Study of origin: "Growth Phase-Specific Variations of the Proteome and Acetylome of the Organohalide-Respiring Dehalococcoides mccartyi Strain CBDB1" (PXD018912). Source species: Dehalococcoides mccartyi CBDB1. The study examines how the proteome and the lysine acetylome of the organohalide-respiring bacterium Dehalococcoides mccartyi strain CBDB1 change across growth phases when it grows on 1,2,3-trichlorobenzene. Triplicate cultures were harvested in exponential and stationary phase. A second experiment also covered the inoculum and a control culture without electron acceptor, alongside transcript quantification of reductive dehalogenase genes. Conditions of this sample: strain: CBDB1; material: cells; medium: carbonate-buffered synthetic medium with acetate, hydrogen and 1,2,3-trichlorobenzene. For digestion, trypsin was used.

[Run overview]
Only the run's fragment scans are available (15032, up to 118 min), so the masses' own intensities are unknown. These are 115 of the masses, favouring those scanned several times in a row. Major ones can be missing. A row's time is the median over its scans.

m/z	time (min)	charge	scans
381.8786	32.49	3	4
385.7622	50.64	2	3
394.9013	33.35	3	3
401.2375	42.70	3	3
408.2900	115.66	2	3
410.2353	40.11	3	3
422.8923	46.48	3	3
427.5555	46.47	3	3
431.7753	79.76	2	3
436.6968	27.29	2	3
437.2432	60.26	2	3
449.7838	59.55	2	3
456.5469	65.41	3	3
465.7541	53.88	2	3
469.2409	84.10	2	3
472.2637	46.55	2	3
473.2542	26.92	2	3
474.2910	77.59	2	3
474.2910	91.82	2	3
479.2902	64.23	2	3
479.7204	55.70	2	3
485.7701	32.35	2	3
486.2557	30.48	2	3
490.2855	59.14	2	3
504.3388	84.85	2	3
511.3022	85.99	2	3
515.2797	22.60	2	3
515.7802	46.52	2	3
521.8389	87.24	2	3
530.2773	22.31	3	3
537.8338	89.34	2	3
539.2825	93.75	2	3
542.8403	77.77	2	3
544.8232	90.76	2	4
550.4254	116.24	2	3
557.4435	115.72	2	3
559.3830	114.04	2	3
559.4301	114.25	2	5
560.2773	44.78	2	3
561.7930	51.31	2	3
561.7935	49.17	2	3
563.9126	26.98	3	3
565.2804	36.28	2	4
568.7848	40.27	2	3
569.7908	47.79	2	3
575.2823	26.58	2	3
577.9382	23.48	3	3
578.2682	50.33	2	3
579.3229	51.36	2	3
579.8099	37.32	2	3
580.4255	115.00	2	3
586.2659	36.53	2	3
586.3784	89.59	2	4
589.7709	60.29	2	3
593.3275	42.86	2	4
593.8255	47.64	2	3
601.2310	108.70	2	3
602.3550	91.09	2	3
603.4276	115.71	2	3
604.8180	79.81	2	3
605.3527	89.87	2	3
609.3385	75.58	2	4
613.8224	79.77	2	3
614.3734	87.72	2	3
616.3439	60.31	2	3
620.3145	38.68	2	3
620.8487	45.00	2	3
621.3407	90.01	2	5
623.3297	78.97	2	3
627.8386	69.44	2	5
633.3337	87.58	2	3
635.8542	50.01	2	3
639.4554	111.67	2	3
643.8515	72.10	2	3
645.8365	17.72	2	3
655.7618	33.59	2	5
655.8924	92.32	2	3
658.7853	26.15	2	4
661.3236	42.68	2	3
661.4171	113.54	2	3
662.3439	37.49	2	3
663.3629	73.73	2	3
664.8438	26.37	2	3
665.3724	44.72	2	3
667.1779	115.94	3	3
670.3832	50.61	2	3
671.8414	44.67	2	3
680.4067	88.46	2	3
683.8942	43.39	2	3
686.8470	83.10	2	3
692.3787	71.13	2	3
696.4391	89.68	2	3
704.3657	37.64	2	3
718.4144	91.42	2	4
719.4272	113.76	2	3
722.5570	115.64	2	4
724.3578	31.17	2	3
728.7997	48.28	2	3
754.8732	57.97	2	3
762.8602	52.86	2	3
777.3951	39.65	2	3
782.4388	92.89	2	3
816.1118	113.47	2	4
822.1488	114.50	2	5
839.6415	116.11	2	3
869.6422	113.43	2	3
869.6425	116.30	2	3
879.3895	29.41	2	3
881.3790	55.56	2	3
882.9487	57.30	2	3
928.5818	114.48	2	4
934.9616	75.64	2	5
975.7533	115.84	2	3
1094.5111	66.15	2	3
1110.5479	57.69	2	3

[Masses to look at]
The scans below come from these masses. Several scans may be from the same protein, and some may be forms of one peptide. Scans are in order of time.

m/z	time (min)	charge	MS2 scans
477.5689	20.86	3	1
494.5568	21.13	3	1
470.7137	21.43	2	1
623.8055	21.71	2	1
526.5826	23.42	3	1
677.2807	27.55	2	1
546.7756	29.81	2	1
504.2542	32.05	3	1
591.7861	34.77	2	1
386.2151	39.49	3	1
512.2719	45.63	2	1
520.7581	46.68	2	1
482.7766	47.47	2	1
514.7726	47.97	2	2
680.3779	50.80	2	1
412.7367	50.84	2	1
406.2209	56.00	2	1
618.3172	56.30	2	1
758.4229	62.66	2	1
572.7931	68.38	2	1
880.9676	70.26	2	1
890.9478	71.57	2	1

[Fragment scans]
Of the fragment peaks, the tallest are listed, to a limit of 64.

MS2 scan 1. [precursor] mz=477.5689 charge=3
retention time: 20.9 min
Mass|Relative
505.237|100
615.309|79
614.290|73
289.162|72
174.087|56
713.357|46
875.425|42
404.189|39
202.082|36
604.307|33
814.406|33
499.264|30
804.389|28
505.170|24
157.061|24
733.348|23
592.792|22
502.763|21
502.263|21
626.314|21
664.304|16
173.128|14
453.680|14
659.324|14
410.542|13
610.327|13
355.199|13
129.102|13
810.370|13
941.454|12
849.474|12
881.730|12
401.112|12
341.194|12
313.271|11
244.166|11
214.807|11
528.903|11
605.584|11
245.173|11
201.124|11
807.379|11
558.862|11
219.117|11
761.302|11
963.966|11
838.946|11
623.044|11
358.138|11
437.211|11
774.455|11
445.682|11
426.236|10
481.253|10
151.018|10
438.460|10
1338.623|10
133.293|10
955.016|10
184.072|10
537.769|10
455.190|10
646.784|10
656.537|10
Peak labels:
173.128  internal-VT-CO
174.087  a2+
184.072  b2-H2O+
201.124  internal-VT
202.082  b2+
289.162  y2+
355.199  internal-PEK
404.189  y3+
410.542  y11+++
426.236  internal-PEKA
502.263  y9++
502.763  y9++ 13C
505.237  y4+
604.307  y5+
615.309  y11++
626.314  internal-PEKAAE
733.348  y6+
804.389  y7+
810.370  b8-NH3+
875.425  y8+
Best match: NSPEKAAEVTDNR, 0.99
Source protein: Transcription factor zinc-finger domain-containing protein (cbdbA1673, A0A916NW83)
Likely interfering peptide: NDQM[Oxidation]ITVDGTHGK (3+), giving y3+ 341.194, b3+ 358.138, y5+ 499.264, b4+ 505.170, y6+ 614.290, y7+ 713.357, y8+ 814.406

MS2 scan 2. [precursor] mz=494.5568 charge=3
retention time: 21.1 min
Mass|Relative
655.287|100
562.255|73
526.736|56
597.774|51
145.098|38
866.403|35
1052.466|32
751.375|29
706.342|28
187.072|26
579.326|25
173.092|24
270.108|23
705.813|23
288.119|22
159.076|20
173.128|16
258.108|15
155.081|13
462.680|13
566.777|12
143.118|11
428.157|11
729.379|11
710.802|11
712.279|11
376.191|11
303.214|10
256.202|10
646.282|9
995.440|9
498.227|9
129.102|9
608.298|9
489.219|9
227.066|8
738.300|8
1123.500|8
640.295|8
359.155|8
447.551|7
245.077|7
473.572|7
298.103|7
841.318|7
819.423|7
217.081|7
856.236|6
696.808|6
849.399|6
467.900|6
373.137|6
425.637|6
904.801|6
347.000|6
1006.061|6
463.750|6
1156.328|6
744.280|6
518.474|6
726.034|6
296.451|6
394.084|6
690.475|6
Peak labels:
129.102  y1-H2O+
145.098  a2+
155.081  b2-H2O+
159.076  internal-DA-CO
173.092  b2+
187.072  internal-DA
217.081  internal-TD
227.066  internal-ED-H2O
245.077  internal-ED
258.108  internal-DAA
270.108  b3-H2O+
288.119  b3+
303.214  y2+
359.155  b4+
373.137  internal-AGED
376.191  y6++
489.219  y8-H2O++
498.227  y8++
526.736  y9++
562.255  y10++
579.326  y4+
597.774  y11++
646.282  y12-H2O++
655.287  y12++
696.808  y13-H2O++
705.813  y13++
751.375  y6+
866.403  y7+
995.440  y8+
1052.466  y9+
1123.500  y10+
Best match: ATDAAGEDGDFERK, 0.99
Source protein: Phosphoglycerate mutase,2,3-bisphosphoglycerate-independent (cbdbA718, A0A916KM86)

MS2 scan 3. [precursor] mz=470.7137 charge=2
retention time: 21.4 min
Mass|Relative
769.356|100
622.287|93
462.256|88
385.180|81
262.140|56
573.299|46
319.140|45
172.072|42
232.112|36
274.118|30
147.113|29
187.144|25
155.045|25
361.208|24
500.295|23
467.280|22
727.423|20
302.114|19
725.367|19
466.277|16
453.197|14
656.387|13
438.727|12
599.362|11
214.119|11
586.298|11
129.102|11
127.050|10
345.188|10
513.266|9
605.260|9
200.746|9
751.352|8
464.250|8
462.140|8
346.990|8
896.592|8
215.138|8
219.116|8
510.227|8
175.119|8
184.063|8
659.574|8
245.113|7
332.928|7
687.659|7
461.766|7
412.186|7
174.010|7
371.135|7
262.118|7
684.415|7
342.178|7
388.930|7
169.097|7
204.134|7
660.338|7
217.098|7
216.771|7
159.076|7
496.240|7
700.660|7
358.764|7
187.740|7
Peak labels:
129.102  y1-H2O+
147.113  y1+
155.045  b2-NH3+
172.072  b2+
245.113  y2-NH3+
262.118  internal-NF
262.140  y2+
302.114  b3-NH3+
319.140  b3+
361.208  y3+
385.180  y6++
462.140  b4-NH3+
462.256  y4+
605.260  y5-NH3+
622.287  y5+
751.352  y6-H2O+
769.356  y6+
Best match: GNFC[Carbamidomethyl]TVDK, 0.99
Source protein: Phosphoglycerate mutase,2,3-bisphosphoglycerate-independent (cbdbA718, A0A916KM86)

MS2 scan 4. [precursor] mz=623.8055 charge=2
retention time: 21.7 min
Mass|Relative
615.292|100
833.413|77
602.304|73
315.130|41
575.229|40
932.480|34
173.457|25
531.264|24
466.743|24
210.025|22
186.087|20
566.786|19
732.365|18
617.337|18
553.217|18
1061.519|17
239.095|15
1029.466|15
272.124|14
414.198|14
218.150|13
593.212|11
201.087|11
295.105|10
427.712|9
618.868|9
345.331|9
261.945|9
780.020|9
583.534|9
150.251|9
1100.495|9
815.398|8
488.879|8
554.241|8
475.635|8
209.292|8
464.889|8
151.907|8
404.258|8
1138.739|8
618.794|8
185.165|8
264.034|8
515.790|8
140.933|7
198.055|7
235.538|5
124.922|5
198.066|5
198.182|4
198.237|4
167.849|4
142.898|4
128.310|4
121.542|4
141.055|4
Peak labels:
186.087  b2+
201.087  internal-AE
218.150  y2+
315.130  b3+
414.198  b4+
466.743  y8++
531.264  y9++
566.786  y10++
615.292  prec-NH3++
617.337  y5+
732.365  y6+
815.398  y7-H2O+
833.413  y7+
932.480  y8+
1029.466  b9+
1061.519  y9+
1100.495  b10+
Best match: [Carbamyl]-AAEVTDNREAK, 0.85 / another sequence or form, 0.15
Source protein: Transcription factor zinc-finger domain-containing protein (cbdbA1673, A0A916NW83)

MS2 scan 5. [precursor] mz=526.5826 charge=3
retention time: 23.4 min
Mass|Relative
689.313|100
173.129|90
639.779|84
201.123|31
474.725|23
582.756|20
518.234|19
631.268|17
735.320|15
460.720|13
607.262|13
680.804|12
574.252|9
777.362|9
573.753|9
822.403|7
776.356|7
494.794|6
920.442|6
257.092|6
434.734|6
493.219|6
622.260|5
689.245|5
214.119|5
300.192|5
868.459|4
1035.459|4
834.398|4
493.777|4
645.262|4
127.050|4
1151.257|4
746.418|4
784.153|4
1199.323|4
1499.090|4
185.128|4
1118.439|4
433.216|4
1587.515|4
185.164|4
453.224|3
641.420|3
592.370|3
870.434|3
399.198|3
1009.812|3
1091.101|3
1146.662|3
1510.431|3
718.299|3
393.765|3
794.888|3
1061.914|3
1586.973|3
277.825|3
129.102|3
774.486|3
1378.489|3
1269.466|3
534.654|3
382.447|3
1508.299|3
Peak labels:
173.129  a2+
201.123  b2+
214.119  internal-VN
300.192  b3+
460.720  y8++
493.219  y4+
518.234  y9++
573.753  y10-H2O++
574.252  y10-H2O++ 13C
582.756  y10++
607.262  y5+
631.268  y11-NH3++
639.779  y11++
680.804  y12-NH3++
689.313  y12++
718.299  y6-NH3+
735.320  y6+
920.442  y8+
1035.459  y9+
Best match: SLVNEDGKQNC[Carbamidomethyl]SAR, 0.99
Source protein: Transcriptional regulator (cbdbA1532, A0A916KNH9)

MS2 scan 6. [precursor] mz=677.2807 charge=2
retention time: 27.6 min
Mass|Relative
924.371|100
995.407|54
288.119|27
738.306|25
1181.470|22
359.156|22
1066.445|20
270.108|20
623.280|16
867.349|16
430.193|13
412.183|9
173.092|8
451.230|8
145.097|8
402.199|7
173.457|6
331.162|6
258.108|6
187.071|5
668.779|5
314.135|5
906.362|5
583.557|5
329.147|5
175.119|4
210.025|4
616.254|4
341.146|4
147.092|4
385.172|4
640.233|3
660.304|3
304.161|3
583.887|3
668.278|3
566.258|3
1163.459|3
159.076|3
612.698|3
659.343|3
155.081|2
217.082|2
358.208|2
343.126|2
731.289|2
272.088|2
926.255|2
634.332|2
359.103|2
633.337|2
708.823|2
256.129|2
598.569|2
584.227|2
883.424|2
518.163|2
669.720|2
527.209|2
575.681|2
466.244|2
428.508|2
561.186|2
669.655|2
Compared with scan 2, the neutral mass is about 128.10 Da lighter. Shared peaks include that scan's b2+, b3+ and b4+. Shifted by that mass: scan 2's y4+ to 451.230 (y3+ here), y6+ to 623.280 (y5+ here), y7+ to 738.306 (y6+ here), y8+ to 867.349 (y7+ here), y9+ to 924.371 (y8+ here).
Peak labels:
145.097  a2+
155.081  b2-H2O+
159.076  internal-DA-CO
173.092  b2+
175.119  y1+
187.071  internal-DA
217.082  internal-TD
258.108  internal-DAA
270.108  b3-H2O+
288.119  b3+
304.161  y2+
329.147  internal-AAGE
331.162  a4+
341.146  b4-H2O+
359.156  b4+
402.199  a5+
412.183  b5-H2O+
430.193  b5+
451.230  y3+
566.258  y4+
616.254  b7+
623.280  y5+
668.278  prec-H2O++
731.289  b8+
738.306  y6+
867.349  y7+
906.362  y8-H2O+
924.371  y8+
995.407  y9+
1066.445  y10+
1163.459  y11-H2O+
1181.470  y11+
Best match: ATDAAGEDGDFER, 0.99
Source protein: Phosphoglycerate mutase,2,3-bisphosphoglycerate-independent (cbdbA718, A0A916KM86)

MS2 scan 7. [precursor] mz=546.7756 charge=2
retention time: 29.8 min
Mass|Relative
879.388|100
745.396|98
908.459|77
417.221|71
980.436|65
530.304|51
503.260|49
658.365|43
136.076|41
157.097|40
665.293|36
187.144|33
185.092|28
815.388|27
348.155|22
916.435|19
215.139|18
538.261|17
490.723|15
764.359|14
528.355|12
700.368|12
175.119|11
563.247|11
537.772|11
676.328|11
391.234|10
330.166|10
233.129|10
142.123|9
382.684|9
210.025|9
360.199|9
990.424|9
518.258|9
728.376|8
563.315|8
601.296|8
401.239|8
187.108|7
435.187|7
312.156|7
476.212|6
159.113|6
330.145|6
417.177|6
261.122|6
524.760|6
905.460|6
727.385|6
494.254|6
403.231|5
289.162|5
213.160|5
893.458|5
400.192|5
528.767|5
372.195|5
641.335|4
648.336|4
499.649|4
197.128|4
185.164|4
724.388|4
Peak labels:
136.076  imm(Y)
157.097  a2+
175.119  y1+
185.092  b2+
233.129  internal-PY-CO
261.122  internal-PY
289.162  y2+
330.145  b3-H2O+
348.155  b3+
360.199  y3+
400.192  y4-NH3+
417.177  b4-H2O+
417.221  y4+
435.187  b4+
476.212  internal-PYSQ
494.254  y9-H2O++
503.260  y9++
530.304  y5+
537.772  prec-H2O++
538.261  prec-NH3++
563.247  b5+
641.335  y6-NH3+
648.336  a6+
658.365  y6+
676.328  b6+
727.385  y7-H2O+
728.376  y7-NH3+
745.396  y7+
908.459  y8+
Best match: SPYSQIGANR, 0.99
Source protein: Hydrogenase, EchB subunit (echB, A0A916KME8)
Likely interfering peptide: ITDVM[Oxidation]DVER (2+), giving b2+ 215.139, b3+ 330.166, y3+ 403.231, y4+ 518.258, y5+ 665.293, y6+ 764.359, y7+ 879.388, y8+ 980.436

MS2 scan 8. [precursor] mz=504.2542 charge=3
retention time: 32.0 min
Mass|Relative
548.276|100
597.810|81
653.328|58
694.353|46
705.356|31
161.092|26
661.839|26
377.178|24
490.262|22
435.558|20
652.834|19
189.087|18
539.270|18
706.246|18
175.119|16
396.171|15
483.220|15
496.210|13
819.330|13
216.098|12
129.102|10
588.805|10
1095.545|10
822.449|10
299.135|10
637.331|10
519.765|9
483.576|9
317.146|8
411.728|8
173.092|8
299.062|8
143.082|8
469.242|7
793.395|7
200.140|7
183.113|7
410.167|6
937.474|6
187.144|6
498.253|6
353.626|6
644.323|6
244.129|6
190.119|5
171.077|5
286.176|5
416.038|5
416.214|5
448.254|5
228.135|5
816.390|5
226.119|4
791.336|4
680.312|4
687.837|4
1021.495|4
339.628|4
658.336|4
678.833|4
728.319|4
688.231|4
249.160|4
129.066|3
Peak labels:
161.092  a2+
171.077  b2-H2O+
175.119  y1+
189.087  b2+
200.140  internal-QV-CO
216.098  internal-SQ
228.135  internal-QV
244.129  internal-DK
299.135  b3-H2O+
317.146  b3+
377.178  y3+
411.728  y7++
416.214  b4+
469.242  y8++
490.262  y4+
498.253  prec-H2O+++
519.765  y9++
539.270  y10-H2O++
548.276  y10++
588.805  y11-H2O++
597.810  y11++
637.331  y5+
652.834  y12-H2O++
653.328  y12-NH3++
661.839  y12++
694.353  y6+
705.356  y13++
822.449  y7+
937.474  y8+
1021.495  b10+
1095.545  y10+
Best match: TSQVGTDKGFISDR, 0.99
Source protein: Aminotransferase (aspC, A0A916KN10)

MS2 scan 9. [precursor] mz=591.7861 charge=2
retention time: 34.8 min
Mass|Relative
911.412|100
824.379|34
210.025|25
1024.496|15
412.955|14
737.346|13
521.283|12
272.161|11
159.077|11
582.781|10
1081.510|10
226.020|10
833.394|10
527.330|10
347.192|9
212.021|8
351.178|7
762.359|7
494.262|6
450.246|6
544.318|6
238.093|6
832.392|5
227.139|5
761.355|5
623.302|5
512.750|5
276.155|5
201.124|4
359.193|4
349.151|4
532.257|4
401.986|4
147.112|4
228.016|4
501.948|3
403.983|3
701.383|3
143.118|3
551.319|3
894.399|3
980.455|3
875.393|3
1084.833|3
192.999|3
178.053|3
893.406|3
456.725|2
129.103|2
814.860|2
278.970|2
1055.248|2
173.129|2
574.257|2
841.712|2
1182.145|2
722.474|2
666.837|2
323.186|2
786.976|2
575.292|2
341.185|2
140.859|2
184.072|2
Peak labels:
129.103  y1-H2O+
147.112  y1+
159.077  b2+
173.129  internal-LS-CO
201.124  internal-LS
272.161  b3+
276.155  y2+
341.185  b4-H2O+
347.192  y3+
359.193  b4+
494.262  y4+
512.750  y9++
532.257  y10-H2O++
582.781  prec-H2O++
623.302  y5+
737.346  y6+
824.379  y7+
893.406  y8-H2O+
911.412  y8+
1024.496  y9+
1081.510  y10+
Best match: TGLSSNEFAEK, 0.99
Source protein: Aminotransferase (aspC, A0A916KN10)

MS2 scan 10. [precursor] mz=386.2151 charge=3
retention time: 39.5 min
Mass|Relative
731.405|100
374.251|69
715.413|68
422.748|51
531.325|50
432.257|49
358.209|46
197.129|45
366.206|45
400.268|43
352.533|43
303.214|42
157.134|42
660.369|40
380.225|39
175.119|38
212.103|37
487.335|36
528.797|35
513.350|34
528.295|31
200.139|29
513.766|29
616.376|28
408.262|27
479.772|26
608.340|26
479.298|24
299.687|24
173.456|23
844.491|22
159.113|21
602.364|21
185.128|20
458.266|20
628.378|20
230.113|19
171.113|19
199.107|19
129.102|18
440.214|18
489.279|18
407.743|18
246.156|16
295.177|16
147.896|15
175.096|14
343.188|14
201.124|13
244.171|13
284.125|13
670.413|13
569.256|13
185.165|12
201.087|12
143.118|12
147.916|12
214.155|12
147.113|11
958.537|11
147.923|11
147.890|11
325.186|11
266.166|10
Peak labels:
129.102  y1-H2O+
147.113  y1+
171.113  a2+
199.107  b2+
244.171  y4++
299.687  y5-H2O++
303.214  y2+
325.186  internal-PNL
352.533  y9+++
366.206  y6++
374.251  y3+
422.748  y7++
440.214  internal-PNLD
479.772  y8++
487.335  y4+
528.295  y9++
528.797  y9++ 13C
569.256  internal-PNLDE
616.376  y5+
731.405  y6+
844.491  y7+
958.537  y8+
Best match: TPNLDELARK, 0.99
Source protein: Phosphoglycerate mutase,2,3-bisphosphoglycerate-independent (cbdbA718, A0A916KM86)

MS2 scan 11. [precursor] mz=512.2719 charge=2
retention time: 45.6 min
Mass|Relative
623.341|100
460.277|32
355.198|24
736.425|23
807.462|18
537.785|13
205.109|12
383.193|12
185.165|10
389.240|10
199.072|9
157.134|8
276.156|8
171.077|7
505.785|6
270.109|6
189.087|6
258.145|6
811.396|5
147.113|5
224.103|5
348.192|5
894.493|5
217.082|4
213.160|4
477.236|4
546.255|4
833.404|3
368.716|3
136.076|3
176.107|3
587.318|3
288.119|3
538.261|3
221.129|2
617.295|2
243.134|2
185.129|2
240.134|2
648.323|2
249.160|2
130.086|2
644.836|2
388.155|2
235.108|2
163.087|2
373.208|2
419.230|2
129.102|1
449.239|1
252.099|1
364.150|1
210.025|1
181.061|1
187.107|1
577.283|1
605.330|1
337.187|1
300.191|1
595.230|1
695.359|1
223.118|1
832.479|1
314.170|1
Peak labels:
129.102  y1-H2O+
130.086  y1-NH3+
136.076  imm(Y)
147.113  y1+
157.134  internal-AI-CO
185.129  internal-AI
189.087  a2+
199.072  b2-H2O+
217.082  b2+
235.108  internal-YA
243.134  internal-LE
258.145  y2-H2O+
270.109  b3-H2O+
276.156  y2+
288.119  b3+
314.170  internal-ALE
348.192  internal-AIY
368.716  y6++
383.193  b4-H2O+
389.240  y3+
419.230  internal-AIYA
460.277  y4+
477.236  internal-YALE
546.255  b5-H2O+
605.330  y5-H2O+
617.295  b6-H2O+
623.341  y5+
736.425  y6+
807.462  y7+
894.493  y8+
Best match: ESAIYALEK, 0.99
Source protein: Aminotransferase (aspC, A0A916KN10)

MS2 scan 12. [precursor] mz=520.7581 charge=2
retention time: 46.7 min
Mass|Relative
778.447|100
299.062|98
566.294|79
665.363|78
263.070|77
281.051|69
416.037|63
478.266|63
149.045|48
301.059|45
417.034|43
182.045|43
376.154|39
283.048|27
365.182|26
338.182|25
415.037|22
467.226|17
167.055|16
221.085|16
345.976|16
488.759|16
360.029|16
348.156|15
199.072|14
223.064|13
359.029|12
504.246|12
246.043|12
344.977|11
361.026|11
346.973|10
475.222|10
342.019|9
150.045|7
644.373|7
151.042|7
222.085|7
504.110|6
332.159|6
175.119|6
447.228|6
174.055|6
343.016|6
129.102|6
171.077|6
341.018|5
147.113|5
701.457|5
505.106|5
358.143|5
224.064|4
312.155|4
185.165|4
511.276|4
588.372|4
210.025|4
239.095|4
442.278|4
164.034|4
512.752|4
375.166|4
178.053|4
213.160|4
Peak labels:
175.119  y1+
199.072  b2-CH4SO+
263.070  b2+
312.155  b3-CH4SO+
338.182  y2+
348.156  a3+
358.143  b3-H2O+
376.154  b3+
447.228  a4+
467.226  y3+
475.222  b4+
488.759  prec-CH4SO++
566.294  y4+
665.363  y5+
778.447  y6+
Best match: DM[Oxidation]LVVEYR, 0.99
Source protein: Transcription factor zinc-finger domain-containing protein (cbdbA1673, A0A916NW83)

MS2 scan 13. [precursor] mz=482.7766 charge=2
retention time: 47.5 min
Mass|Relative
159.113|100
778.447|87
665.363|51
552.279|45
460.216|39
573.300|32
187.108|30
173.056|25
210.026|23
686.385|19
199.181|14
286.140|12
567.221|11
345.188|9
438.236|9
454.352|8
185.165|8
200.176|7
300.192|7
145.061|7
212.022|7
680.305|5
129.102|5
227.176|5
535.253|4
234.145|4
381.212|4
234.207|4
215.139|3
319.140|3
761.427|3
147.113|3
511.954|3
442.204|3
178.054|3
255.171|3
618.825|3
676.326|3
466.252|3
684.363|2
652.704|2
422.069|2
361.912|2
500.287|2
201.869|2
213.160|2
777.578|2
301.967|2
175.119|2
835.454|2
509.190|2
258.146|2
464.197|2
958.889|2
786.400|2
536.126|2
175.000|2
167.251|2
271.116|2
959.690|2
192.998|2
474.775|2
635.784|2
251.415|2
Peak labels:
129.102  y1-H2O+
147.113  y1+
159.113  a2+
185.165  internal-VI-CO
187.108  b2+
199.181  internal-II-CO
213.160  internal-VI
227.176  internal-II
234.145  y2+
300.192  b3+
319.140  internal-NGF
381.212  y3+
438.236  y4+
535.253  y5-NH3+
552.279  y5+
665.363  y6+
761.427  y7-NH3+
778.447  y7+
Best match: SVIINGFSK, 0.99
Source protein: Aminotransferase (aspC, A0A916KN10)

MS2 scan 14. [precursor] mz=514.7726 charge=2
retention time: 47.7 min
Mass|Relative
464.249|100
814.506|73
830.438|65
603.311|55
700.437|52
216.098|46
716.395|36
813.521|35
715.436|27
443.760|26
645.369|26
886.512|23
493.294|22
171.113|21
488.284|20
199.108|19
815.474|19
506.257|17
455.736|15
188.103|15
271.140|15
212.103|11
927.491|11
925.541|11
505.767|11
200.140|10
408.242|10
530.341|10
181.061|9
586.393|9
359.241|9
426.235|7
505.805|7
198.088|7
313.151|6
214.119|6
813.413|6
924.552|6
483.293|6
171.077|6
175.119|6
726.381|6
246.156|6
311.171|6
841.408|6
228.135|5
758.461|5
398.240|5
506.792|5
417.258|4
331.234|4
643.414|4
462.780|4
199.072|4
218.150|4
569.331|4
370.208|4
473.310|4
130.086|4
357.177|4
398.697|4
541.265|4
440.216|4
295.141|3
Compared with scan 10, the neutral mass is about 128.09 Da lighter. Recurring here: that scan's b2+. Moved by the same mass: scan 10's y2+ to 175.119 (y1+ here), y3+ to 246.156 (y2+ here), y4+ to 359.241 (y3+ here), y5+ to 488.284 (y4+ here), y6+ to 603.311 (y5+ here).
Peak labels:
171.113  a2+
175.119  y1+
199.108  b2+
200.140  internal-NL-CO
212.103  internal-PN
228.135  internal-NL
246.156  y2+
295.141  b3-H2O+
313.151  b3+
359.241  y3+
398.240  a4+
426.235  b4+
440.216  internal-PNLD
455.736  y8-NH3++
464.249  y8++
488.284  y4+
505.767  prec-H2O++
506.257  prec-NH3++
541.265  b5+
603.311  y5+
716.395  y6+
813.413  y7-NH3+
830.438  y7+
927.491  y8+
Best match: TPNLDELAR, 0.99
Source protein: Phosphoglycerate mutase,2,3-bisphosphoglycerate-independent (cbdbA718, A0A916KM86)
Likely interfering peptide: NTLGAQILAK (2+), giving b2+ 216.098, y2+ 218.150, y3+ 331.234, y6+ 643.414, y7+ 700.437, y8+ 813.521

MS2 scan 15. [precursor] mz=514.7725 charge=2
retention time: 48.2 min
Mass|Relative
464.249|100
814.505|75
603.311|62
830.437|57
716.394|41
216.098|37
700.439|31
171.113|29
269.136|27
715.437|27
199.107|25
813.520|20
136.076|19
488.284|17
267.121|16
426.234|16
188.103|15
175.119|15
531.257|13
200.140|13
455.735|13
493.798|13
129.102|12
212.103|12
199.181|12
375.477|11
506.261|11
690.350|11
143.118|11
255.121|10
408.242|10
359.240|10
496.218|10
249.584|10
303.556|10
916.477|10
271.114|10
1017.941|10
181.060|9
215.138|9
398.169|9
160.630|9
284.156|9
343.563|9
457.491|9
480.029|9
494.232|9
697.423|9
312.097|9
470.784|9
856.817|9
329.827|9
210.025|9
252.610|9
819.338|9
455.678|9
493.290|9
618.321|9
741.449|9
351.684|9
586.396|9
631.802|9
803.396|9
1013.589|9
The same precursor as scan 14. Shared peaks include scan 14's b4+, y1+, y3+, y4+, y5+, y6+, y7+ and y8++.
Peak labels:
171.113  a2+
175.119  y1+
199.107  b2+
359.240  y3+
426.234  b4+
455.735  y8-NH3++
464.249  y8++
488.284  y4+
506.261  prec-NH3++
603.311  y5+
716.394  y6+
830.437  y7+
Best match: TPNLDELAR, 0.99
Source protein: Phosphoglycerate mutase,2,3-bisphosphoglycerate-independent (cbdbA718, A0A916KM86)

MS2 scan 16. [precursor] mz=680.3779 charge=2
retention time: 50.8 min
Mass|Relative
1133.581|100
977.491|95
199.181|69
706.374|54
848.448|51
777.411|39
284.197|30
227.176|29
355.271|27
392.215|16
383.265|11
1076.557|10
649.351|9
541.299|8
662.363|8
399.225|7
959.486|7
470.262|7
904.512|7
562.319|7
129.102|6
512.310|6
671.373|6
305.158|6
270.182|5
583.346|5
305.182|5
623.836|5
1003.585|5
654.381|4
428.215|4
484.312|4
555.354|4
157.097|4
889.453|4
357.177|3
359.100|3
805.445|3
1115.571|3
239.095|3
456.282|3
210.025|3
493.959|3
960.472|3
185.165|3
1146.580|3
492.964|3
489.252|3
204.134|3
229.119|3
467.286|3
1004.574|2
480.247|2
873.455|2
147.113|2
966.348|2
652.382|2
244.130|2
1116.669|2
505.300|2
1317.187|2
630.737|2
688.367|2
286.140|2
Peak labels:
129.102  y1-H2O+
147.113  y1+
157.097  internal-GV
199.181  a2+
204.134  y2+
227.176  b2+
229.119  internal-VE
270.182  internal-IGV
284.197  b3+
286.140  internal-GVE
305.182  y3+
355.271  a4+
357.177  internal-GVEA
383.265  b4+
392.215  y4+
399.225  internal-IGVE
480.247  y11-H2O++
484.312  a5+
489.252  y11++
505.300  y5+
512.310  b5+
555.354  a6+
562.319  y6+
583.346  b6+
623.836  y14++
649.351  y7+
654.381  b7+
671.373  prec-H2O++
688.367  y8-H2O+
706.374  y8+
777.411  y9+
848.448  y10+
959.486  y11-H2O+
960.472  y11-NH3+
977.491  y11+
1076.557  y12+
1115.571  y13-H2O+
1133.581  y13+
Best match: LIGVEAAGSGISTGK, 0.99
Source protein: tryptophan synthase (CVH13_01378, A0A2J1DUH4)

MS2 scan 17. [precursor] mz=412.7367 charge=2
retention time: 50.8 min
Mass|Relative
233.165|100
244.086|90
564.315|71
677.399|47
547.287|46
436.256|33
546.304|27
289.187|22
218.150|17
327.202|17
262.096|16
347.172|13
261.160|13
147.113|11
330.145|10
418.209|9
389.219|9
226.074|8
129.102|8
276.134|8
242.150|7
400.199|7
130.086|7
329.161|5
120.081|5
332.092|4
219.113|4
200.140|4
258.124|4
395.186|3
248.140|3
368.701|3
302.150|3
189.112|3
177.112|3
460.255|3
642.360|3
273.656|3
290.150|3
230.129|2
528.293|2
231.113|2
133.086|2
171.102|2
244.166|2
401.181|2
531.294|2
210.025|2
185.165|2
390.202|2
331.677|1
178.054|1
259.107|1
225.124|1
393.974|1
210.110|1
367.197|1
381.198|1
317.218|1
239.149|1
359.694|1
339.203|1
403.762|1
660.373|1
Peak labels:
120.081  imm(F)
129.102  y1-H2O+
130.086  y1-NH3+
147.113  y1+
200.140  y2-H2O+
218.150  y2+
219.113  internal-FA
233.165  a2+
242.150  internal-LQ
248.140  internal-QF-CO
261.160  b2+
276.134  internal-QF
289.187  y3+
290.150  internal-FAA
339.203  y6++
347.172  internal-QFA
389.219  b3+
418.209  internal-QFAA
436.256  y4+
460.255  internal-LQFA
547.287  y5-NH3+
564.315  y5+
660.373  y6-NH3+
677.399  y6+
Best match: FLQFAAK, 0.99
Source protein: Phosphoglycerate mutase,2,3-bisphosphoglycerate-independent (cbdbA718, A0A916KM86)

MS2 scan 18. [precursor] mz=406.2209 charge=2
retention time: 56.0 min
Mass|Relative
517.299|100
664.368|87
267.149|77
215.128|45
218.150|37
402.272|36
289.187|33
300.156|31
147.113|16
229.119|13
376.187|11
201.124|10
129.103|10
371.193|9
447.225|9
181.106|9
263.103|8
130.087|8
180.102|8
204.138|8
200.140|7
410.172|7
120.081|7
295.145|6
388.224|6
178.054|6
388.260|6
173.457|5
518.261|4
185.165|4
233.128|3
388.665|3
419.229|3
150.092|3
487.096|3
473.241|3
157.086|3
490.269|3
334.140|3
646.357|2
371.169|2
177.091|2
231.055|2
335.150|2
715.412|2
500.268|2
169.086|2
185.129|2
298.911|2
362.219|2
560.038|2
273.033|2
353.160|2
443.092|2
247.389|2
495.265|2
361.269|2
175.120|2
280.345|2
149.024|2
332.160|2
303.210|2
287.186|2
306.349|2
Peak labels:
120.081  imm(F)
129.103  y1-H2O+
130.087  y1-NH3+
147.113  y1+
185.129  internal-LA
200.140  y2-H2O+
201.124  y2-NH3+
218.150  y2+
229.119  internal-DL
263.103  internal-FD
267.149  a2+
289.187  y3+
295.145  b2+
300.156  internal-DLA
371.193  internal-DLAA
376.187  internal-FDL
402.272  y4+
410.172  b3+
447.225  internal-FDLA
500.268  y5-NH3+
517.299  y5+
646.357  y6-H2O+
664.368  y6+
Best match: FFDLAAK, 0.99
Source protein: Aminotransferase (aspC, A0A916KN10)

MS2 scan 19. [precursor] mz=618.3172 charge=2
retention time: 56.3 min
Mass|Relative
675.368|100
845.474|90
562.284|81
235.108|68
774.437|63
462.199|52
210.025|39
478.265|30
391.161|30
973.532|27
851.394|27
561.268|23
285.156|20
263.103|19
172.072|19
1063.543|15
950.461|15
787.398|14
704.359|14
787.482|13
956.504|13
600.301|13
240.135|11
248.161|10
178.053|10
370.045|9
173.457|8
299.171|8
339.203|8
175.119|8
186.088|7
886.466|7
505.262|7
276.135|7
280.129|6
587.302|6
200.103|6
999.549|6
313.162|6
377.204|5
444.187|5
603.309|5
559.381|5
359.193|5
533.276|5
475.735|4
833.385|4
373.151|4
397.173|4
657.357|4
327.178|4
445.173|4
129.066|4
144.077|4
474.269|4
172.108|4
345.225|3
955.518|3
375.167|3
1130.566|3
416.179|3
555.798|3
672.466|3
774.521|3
Peak labels:
172.108  internal-QA-CO
186.088  internal-GQ
200.103  internal-QA
235.108  a2+
248.161  y2+
263.103  b2+
276.135  internal-FQ
299.171  internal-QAV
359.193  y3-H2O+
373.151  b3-H2O+
377.204  y3+
391.161  b3+
416.179  internal-GQET
444.187  b4-H2O+
445.173  b4-NH3+
462.199  b4+
478.265  y9-H2O++
505.262  y4+
533.276  a5+
561.268  b5+
562.284  y5+
657.357  y6-H2O+
675.368  y6+
774.437  y7+
845.474  y8+
955.518  y9-H2O+
956.504  y9-NH3+
973.532  y9+
Best match: DFQAVIGQETK, 0.99
Source protein: tryptophan synthase (CVH13_01378, A0A2J1DUH4)

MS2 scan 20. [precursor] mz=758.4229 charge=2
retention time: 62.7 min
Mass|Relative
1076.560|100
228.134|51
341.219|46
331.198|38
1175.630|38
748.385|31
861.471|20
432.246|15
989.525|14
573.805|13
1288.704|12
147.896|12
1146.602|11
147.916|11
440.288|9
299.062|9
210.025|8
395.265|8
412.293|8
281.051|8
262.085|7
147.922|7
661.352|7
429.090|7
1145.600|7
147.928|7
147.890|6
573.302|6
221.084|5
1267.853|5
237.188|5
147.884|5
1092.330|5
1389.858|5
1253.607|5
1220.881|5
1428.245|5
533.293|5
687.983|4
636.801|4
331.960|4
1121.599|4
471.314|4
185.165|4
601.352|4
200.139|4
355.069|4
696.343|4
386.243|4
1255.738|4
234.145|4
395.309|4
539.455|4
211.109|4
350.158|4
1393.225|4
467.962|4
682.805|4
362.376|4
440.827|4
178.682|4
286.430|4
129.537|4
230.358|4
Peak labels:
200.139  a2+
211.109  b2-NH3+
228.134  b2+
234.145  y2+
331.198  y3+
341.219  b3+
412.293  a4+
432.246  y4+
440.288  b4+
533.293  y5+
661.352  y6+
748.385  y7+
861.471  y8+
989.525  y9+
1076.560  y10+
1175.630  y11+
1288.704  y12+
Best match: LNLVSQLSQTTPSK, 0.99
Source protein: Phosphoglycerate mutase,2,3-bisphosphoglycerate-independent (cbdbA718, A0A916KM86)

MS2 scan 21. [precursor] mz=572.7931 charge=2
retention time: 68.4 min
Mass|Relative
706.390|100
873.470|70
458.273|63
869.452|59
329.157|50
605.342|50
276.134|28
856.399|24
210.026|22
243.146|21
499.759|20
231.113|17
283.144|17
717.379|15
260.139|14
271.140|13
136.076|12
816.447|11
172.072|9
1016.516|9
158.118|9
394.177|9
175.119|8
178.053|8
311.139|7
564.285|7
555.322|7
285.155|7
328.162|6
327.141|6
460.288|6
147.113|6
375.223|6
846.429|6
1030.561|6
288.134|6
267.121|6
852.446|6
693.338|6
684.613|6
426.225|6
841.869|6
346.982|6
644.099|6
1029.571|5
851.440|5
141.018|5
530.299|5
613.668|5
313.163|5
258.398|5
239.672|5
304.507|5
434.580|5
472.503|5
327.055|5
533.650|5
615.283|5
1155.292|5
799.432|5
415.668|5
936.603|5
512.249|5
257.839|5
Peak labels:
136.076  imm(Y)
175.119  y1+
276.134  b3+
283.144  internal-FY-CO
311.139  internal-FY
426.225  y7-H2O++
458.273  y4+
499.759  y8-H2O++
564.285  prec-NH3++
605.342  y5+
706.390  y6+
851.440  y7-H2O+
852.446  y7-H2O+ 13C
869.452  y7+
1016.516  y8+
Best match: GAFYTFPSVR, 0.98
Source protein: Aminotransferase (aspC, A0A916KN10)

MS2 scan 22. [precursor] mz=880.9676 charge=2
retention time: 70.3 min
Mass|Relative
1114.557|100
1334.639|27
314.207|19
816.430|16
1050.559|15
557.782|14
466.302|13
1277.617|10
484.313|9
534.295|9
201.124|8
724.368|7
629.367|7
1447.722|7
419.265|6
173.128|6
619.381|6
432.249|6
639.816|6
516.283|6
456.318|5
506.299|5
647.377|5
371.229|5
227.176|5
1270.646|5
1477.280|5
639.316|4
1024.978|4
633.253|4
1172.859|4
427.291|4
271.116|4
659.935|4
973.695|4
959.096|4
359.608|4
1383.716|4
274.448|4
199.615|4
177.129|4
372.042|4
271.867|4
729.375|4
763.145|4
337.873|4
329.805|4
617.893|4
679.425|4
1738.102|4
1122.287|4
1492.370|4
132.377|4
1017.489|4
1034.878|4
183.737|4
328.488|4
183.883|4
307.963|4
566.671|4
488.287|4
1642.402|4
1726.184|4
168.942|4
Peak labels:
173.128  a2+
201.124  b2+
227.176  internal-IL
314.207  b3+
427.291  b4+
456.318  a5+
466.302  b5-H2O+
484.313  b5+
557.782  y11++
619.381  a6+
629.367  b6-H2O+
639.316  y12++
639.816  y12++ 13C
647.377  b6+
724.368  y14++
816.430  y8+
1050.559  y11-CH4SO+
1114.557  y11+
1270.646  y13-CH4SO+
1277.617  y12+
1334.639  y13+
1447.722  y14+
Best match: SILLGYPSNPTGAVM[Oxidation]PK, 0.90
Source protein: Aminotransferase (aspC, A0A916KN10)

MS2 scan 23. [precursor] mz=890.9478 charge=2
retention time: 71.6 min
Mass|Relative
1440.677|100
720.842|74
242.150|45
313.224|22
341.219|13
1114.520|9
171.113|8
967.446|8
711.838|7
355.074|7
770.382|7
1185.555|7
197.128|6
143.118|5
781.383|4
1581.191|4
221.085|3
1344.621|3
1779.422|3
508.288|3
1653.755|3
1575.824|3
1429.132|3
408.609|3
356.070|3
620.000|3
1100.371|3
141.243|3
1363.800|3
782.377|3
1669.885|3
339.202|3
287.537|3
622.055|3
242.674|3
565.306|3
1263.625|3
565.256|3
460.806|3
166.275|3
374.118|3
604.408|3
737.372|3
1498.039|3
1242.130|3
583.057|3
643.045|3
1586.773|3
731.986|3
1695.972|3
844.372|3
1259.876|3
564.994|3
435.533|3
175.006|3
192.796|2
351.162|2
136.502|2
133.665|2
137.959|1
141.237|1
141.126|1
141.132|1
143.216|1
Peak labels:
143.118  a2+
171.113  b2+
197.128  internal-VP
242.150  b3+
313.224  a4+
339.202  internal-AAVP
341.219  b4+
508.288  y4+
711.838  y14-H2O++
720.842  y14++
770.382  y15++
781.383  y7+
967.446  y9+
1114.520  y10+
1185.555  y11+
1440.677  y14+
Best match: VAAVPGTAFGESGEGYLR, 0.90
Source protein: Aminotransferase (aspC, A0A916KN10)

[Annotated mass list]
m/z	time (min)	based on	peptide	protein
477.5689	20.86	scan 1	NSPEKAAEVTDNR	Transcription factor zinc-finger domain-containing protein (A0A916NW83)
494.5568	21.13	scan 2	ATDAAGEDGDFERK	cbdbA718
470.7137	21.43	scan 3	GNFC[Carbamidomethyl]TVDK	cbdbA718
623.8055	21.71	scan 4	[Carbamyl]-AAEVTDNREAK	Transcription factor zinc-finger domain-containing protein (A0A916NW83)
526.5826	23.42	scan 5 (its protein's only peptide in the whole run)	SLVNEDGKQNC[Carbamidomethyl]SAR	Transcriptional regulator (A0A916KNH9) (rests on one peptide)
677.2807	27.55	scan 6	ATDAAGEDGDFER	cbdbA718
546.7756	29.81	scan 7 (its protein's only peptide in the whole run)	SPYSQIGANR	echB (rests on one peptide)
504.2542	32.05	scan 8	TSQVGTDKGFISDR	aspC
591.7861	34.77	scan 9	TGLSSNEFAEK	aspC
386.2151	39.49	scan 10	TPNLDELARK	cbdbA718
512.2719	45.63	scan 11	ESAIYALEK	aspC
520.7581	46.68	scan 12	DM[Oxidation]LVVEYR	Transcription factor zinc-finger domain-containing protein (A0A916NW83)
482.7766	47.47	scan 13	SVIINGFSK	aspC
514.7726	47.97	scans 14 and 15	TPNLDELAR	cbdbA718
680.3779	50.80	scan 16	LIGVEAAGSGISTGK	tryptophan synthase (A0A2J1DUH4)
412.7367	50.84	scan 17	FLQFAAK	cbdbA718
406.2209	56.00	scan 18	FFDLAAK	aspC
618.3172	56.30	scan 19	DFQAVIGQETK	tryptophan synthase (A0A2J1DUH4)
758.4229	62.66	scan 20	LNLVSQLSQTTPSK	cbdbA718
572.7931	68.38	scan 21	GAFYTFPSVR	aspC
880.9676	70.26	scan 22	SILLGYPSNPTGAVM[Oxidation]PK	aspC
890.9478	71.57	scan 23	VAAVPGTAFGESGEGYLR	aspC

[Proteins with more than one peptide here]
- Scans 1, 4 and 12: 3 peptides of Transcription factor zinc-finger domain-containing protein (cbdbA1673, A0A916NW83). These scans cover residues 9-16 and 47-62 of its 127 residues.
- Scans 2, 3, 6, 10, 14, 15, 17 and 20: 7 peptides of Phosphoglycerate mutase,2,3-bisphosphoglycerate-independent (cbdbA718, A0A916KM86). These scans cover residues 4-17, 44-53, 110-117, 206-212 and 295-308 of its 401 residues.
- Scans 8, 9, 11, 13, 18, 21, 22 and 23: 8 peptides of Aminotransferase (aspC, A0A916KN10). These scans cover residues 2-15, 27-33, 56-64, 173-189, 235-243, 325-334, 336-346 and 353-370 of its 398 residues.
- Scans 16 and 19: 2 peptides of tryptophan synthase (CVH13_01378, A0A2J1DUH4). These scans cover residues 141-151 and 190-204 of its 332 residues.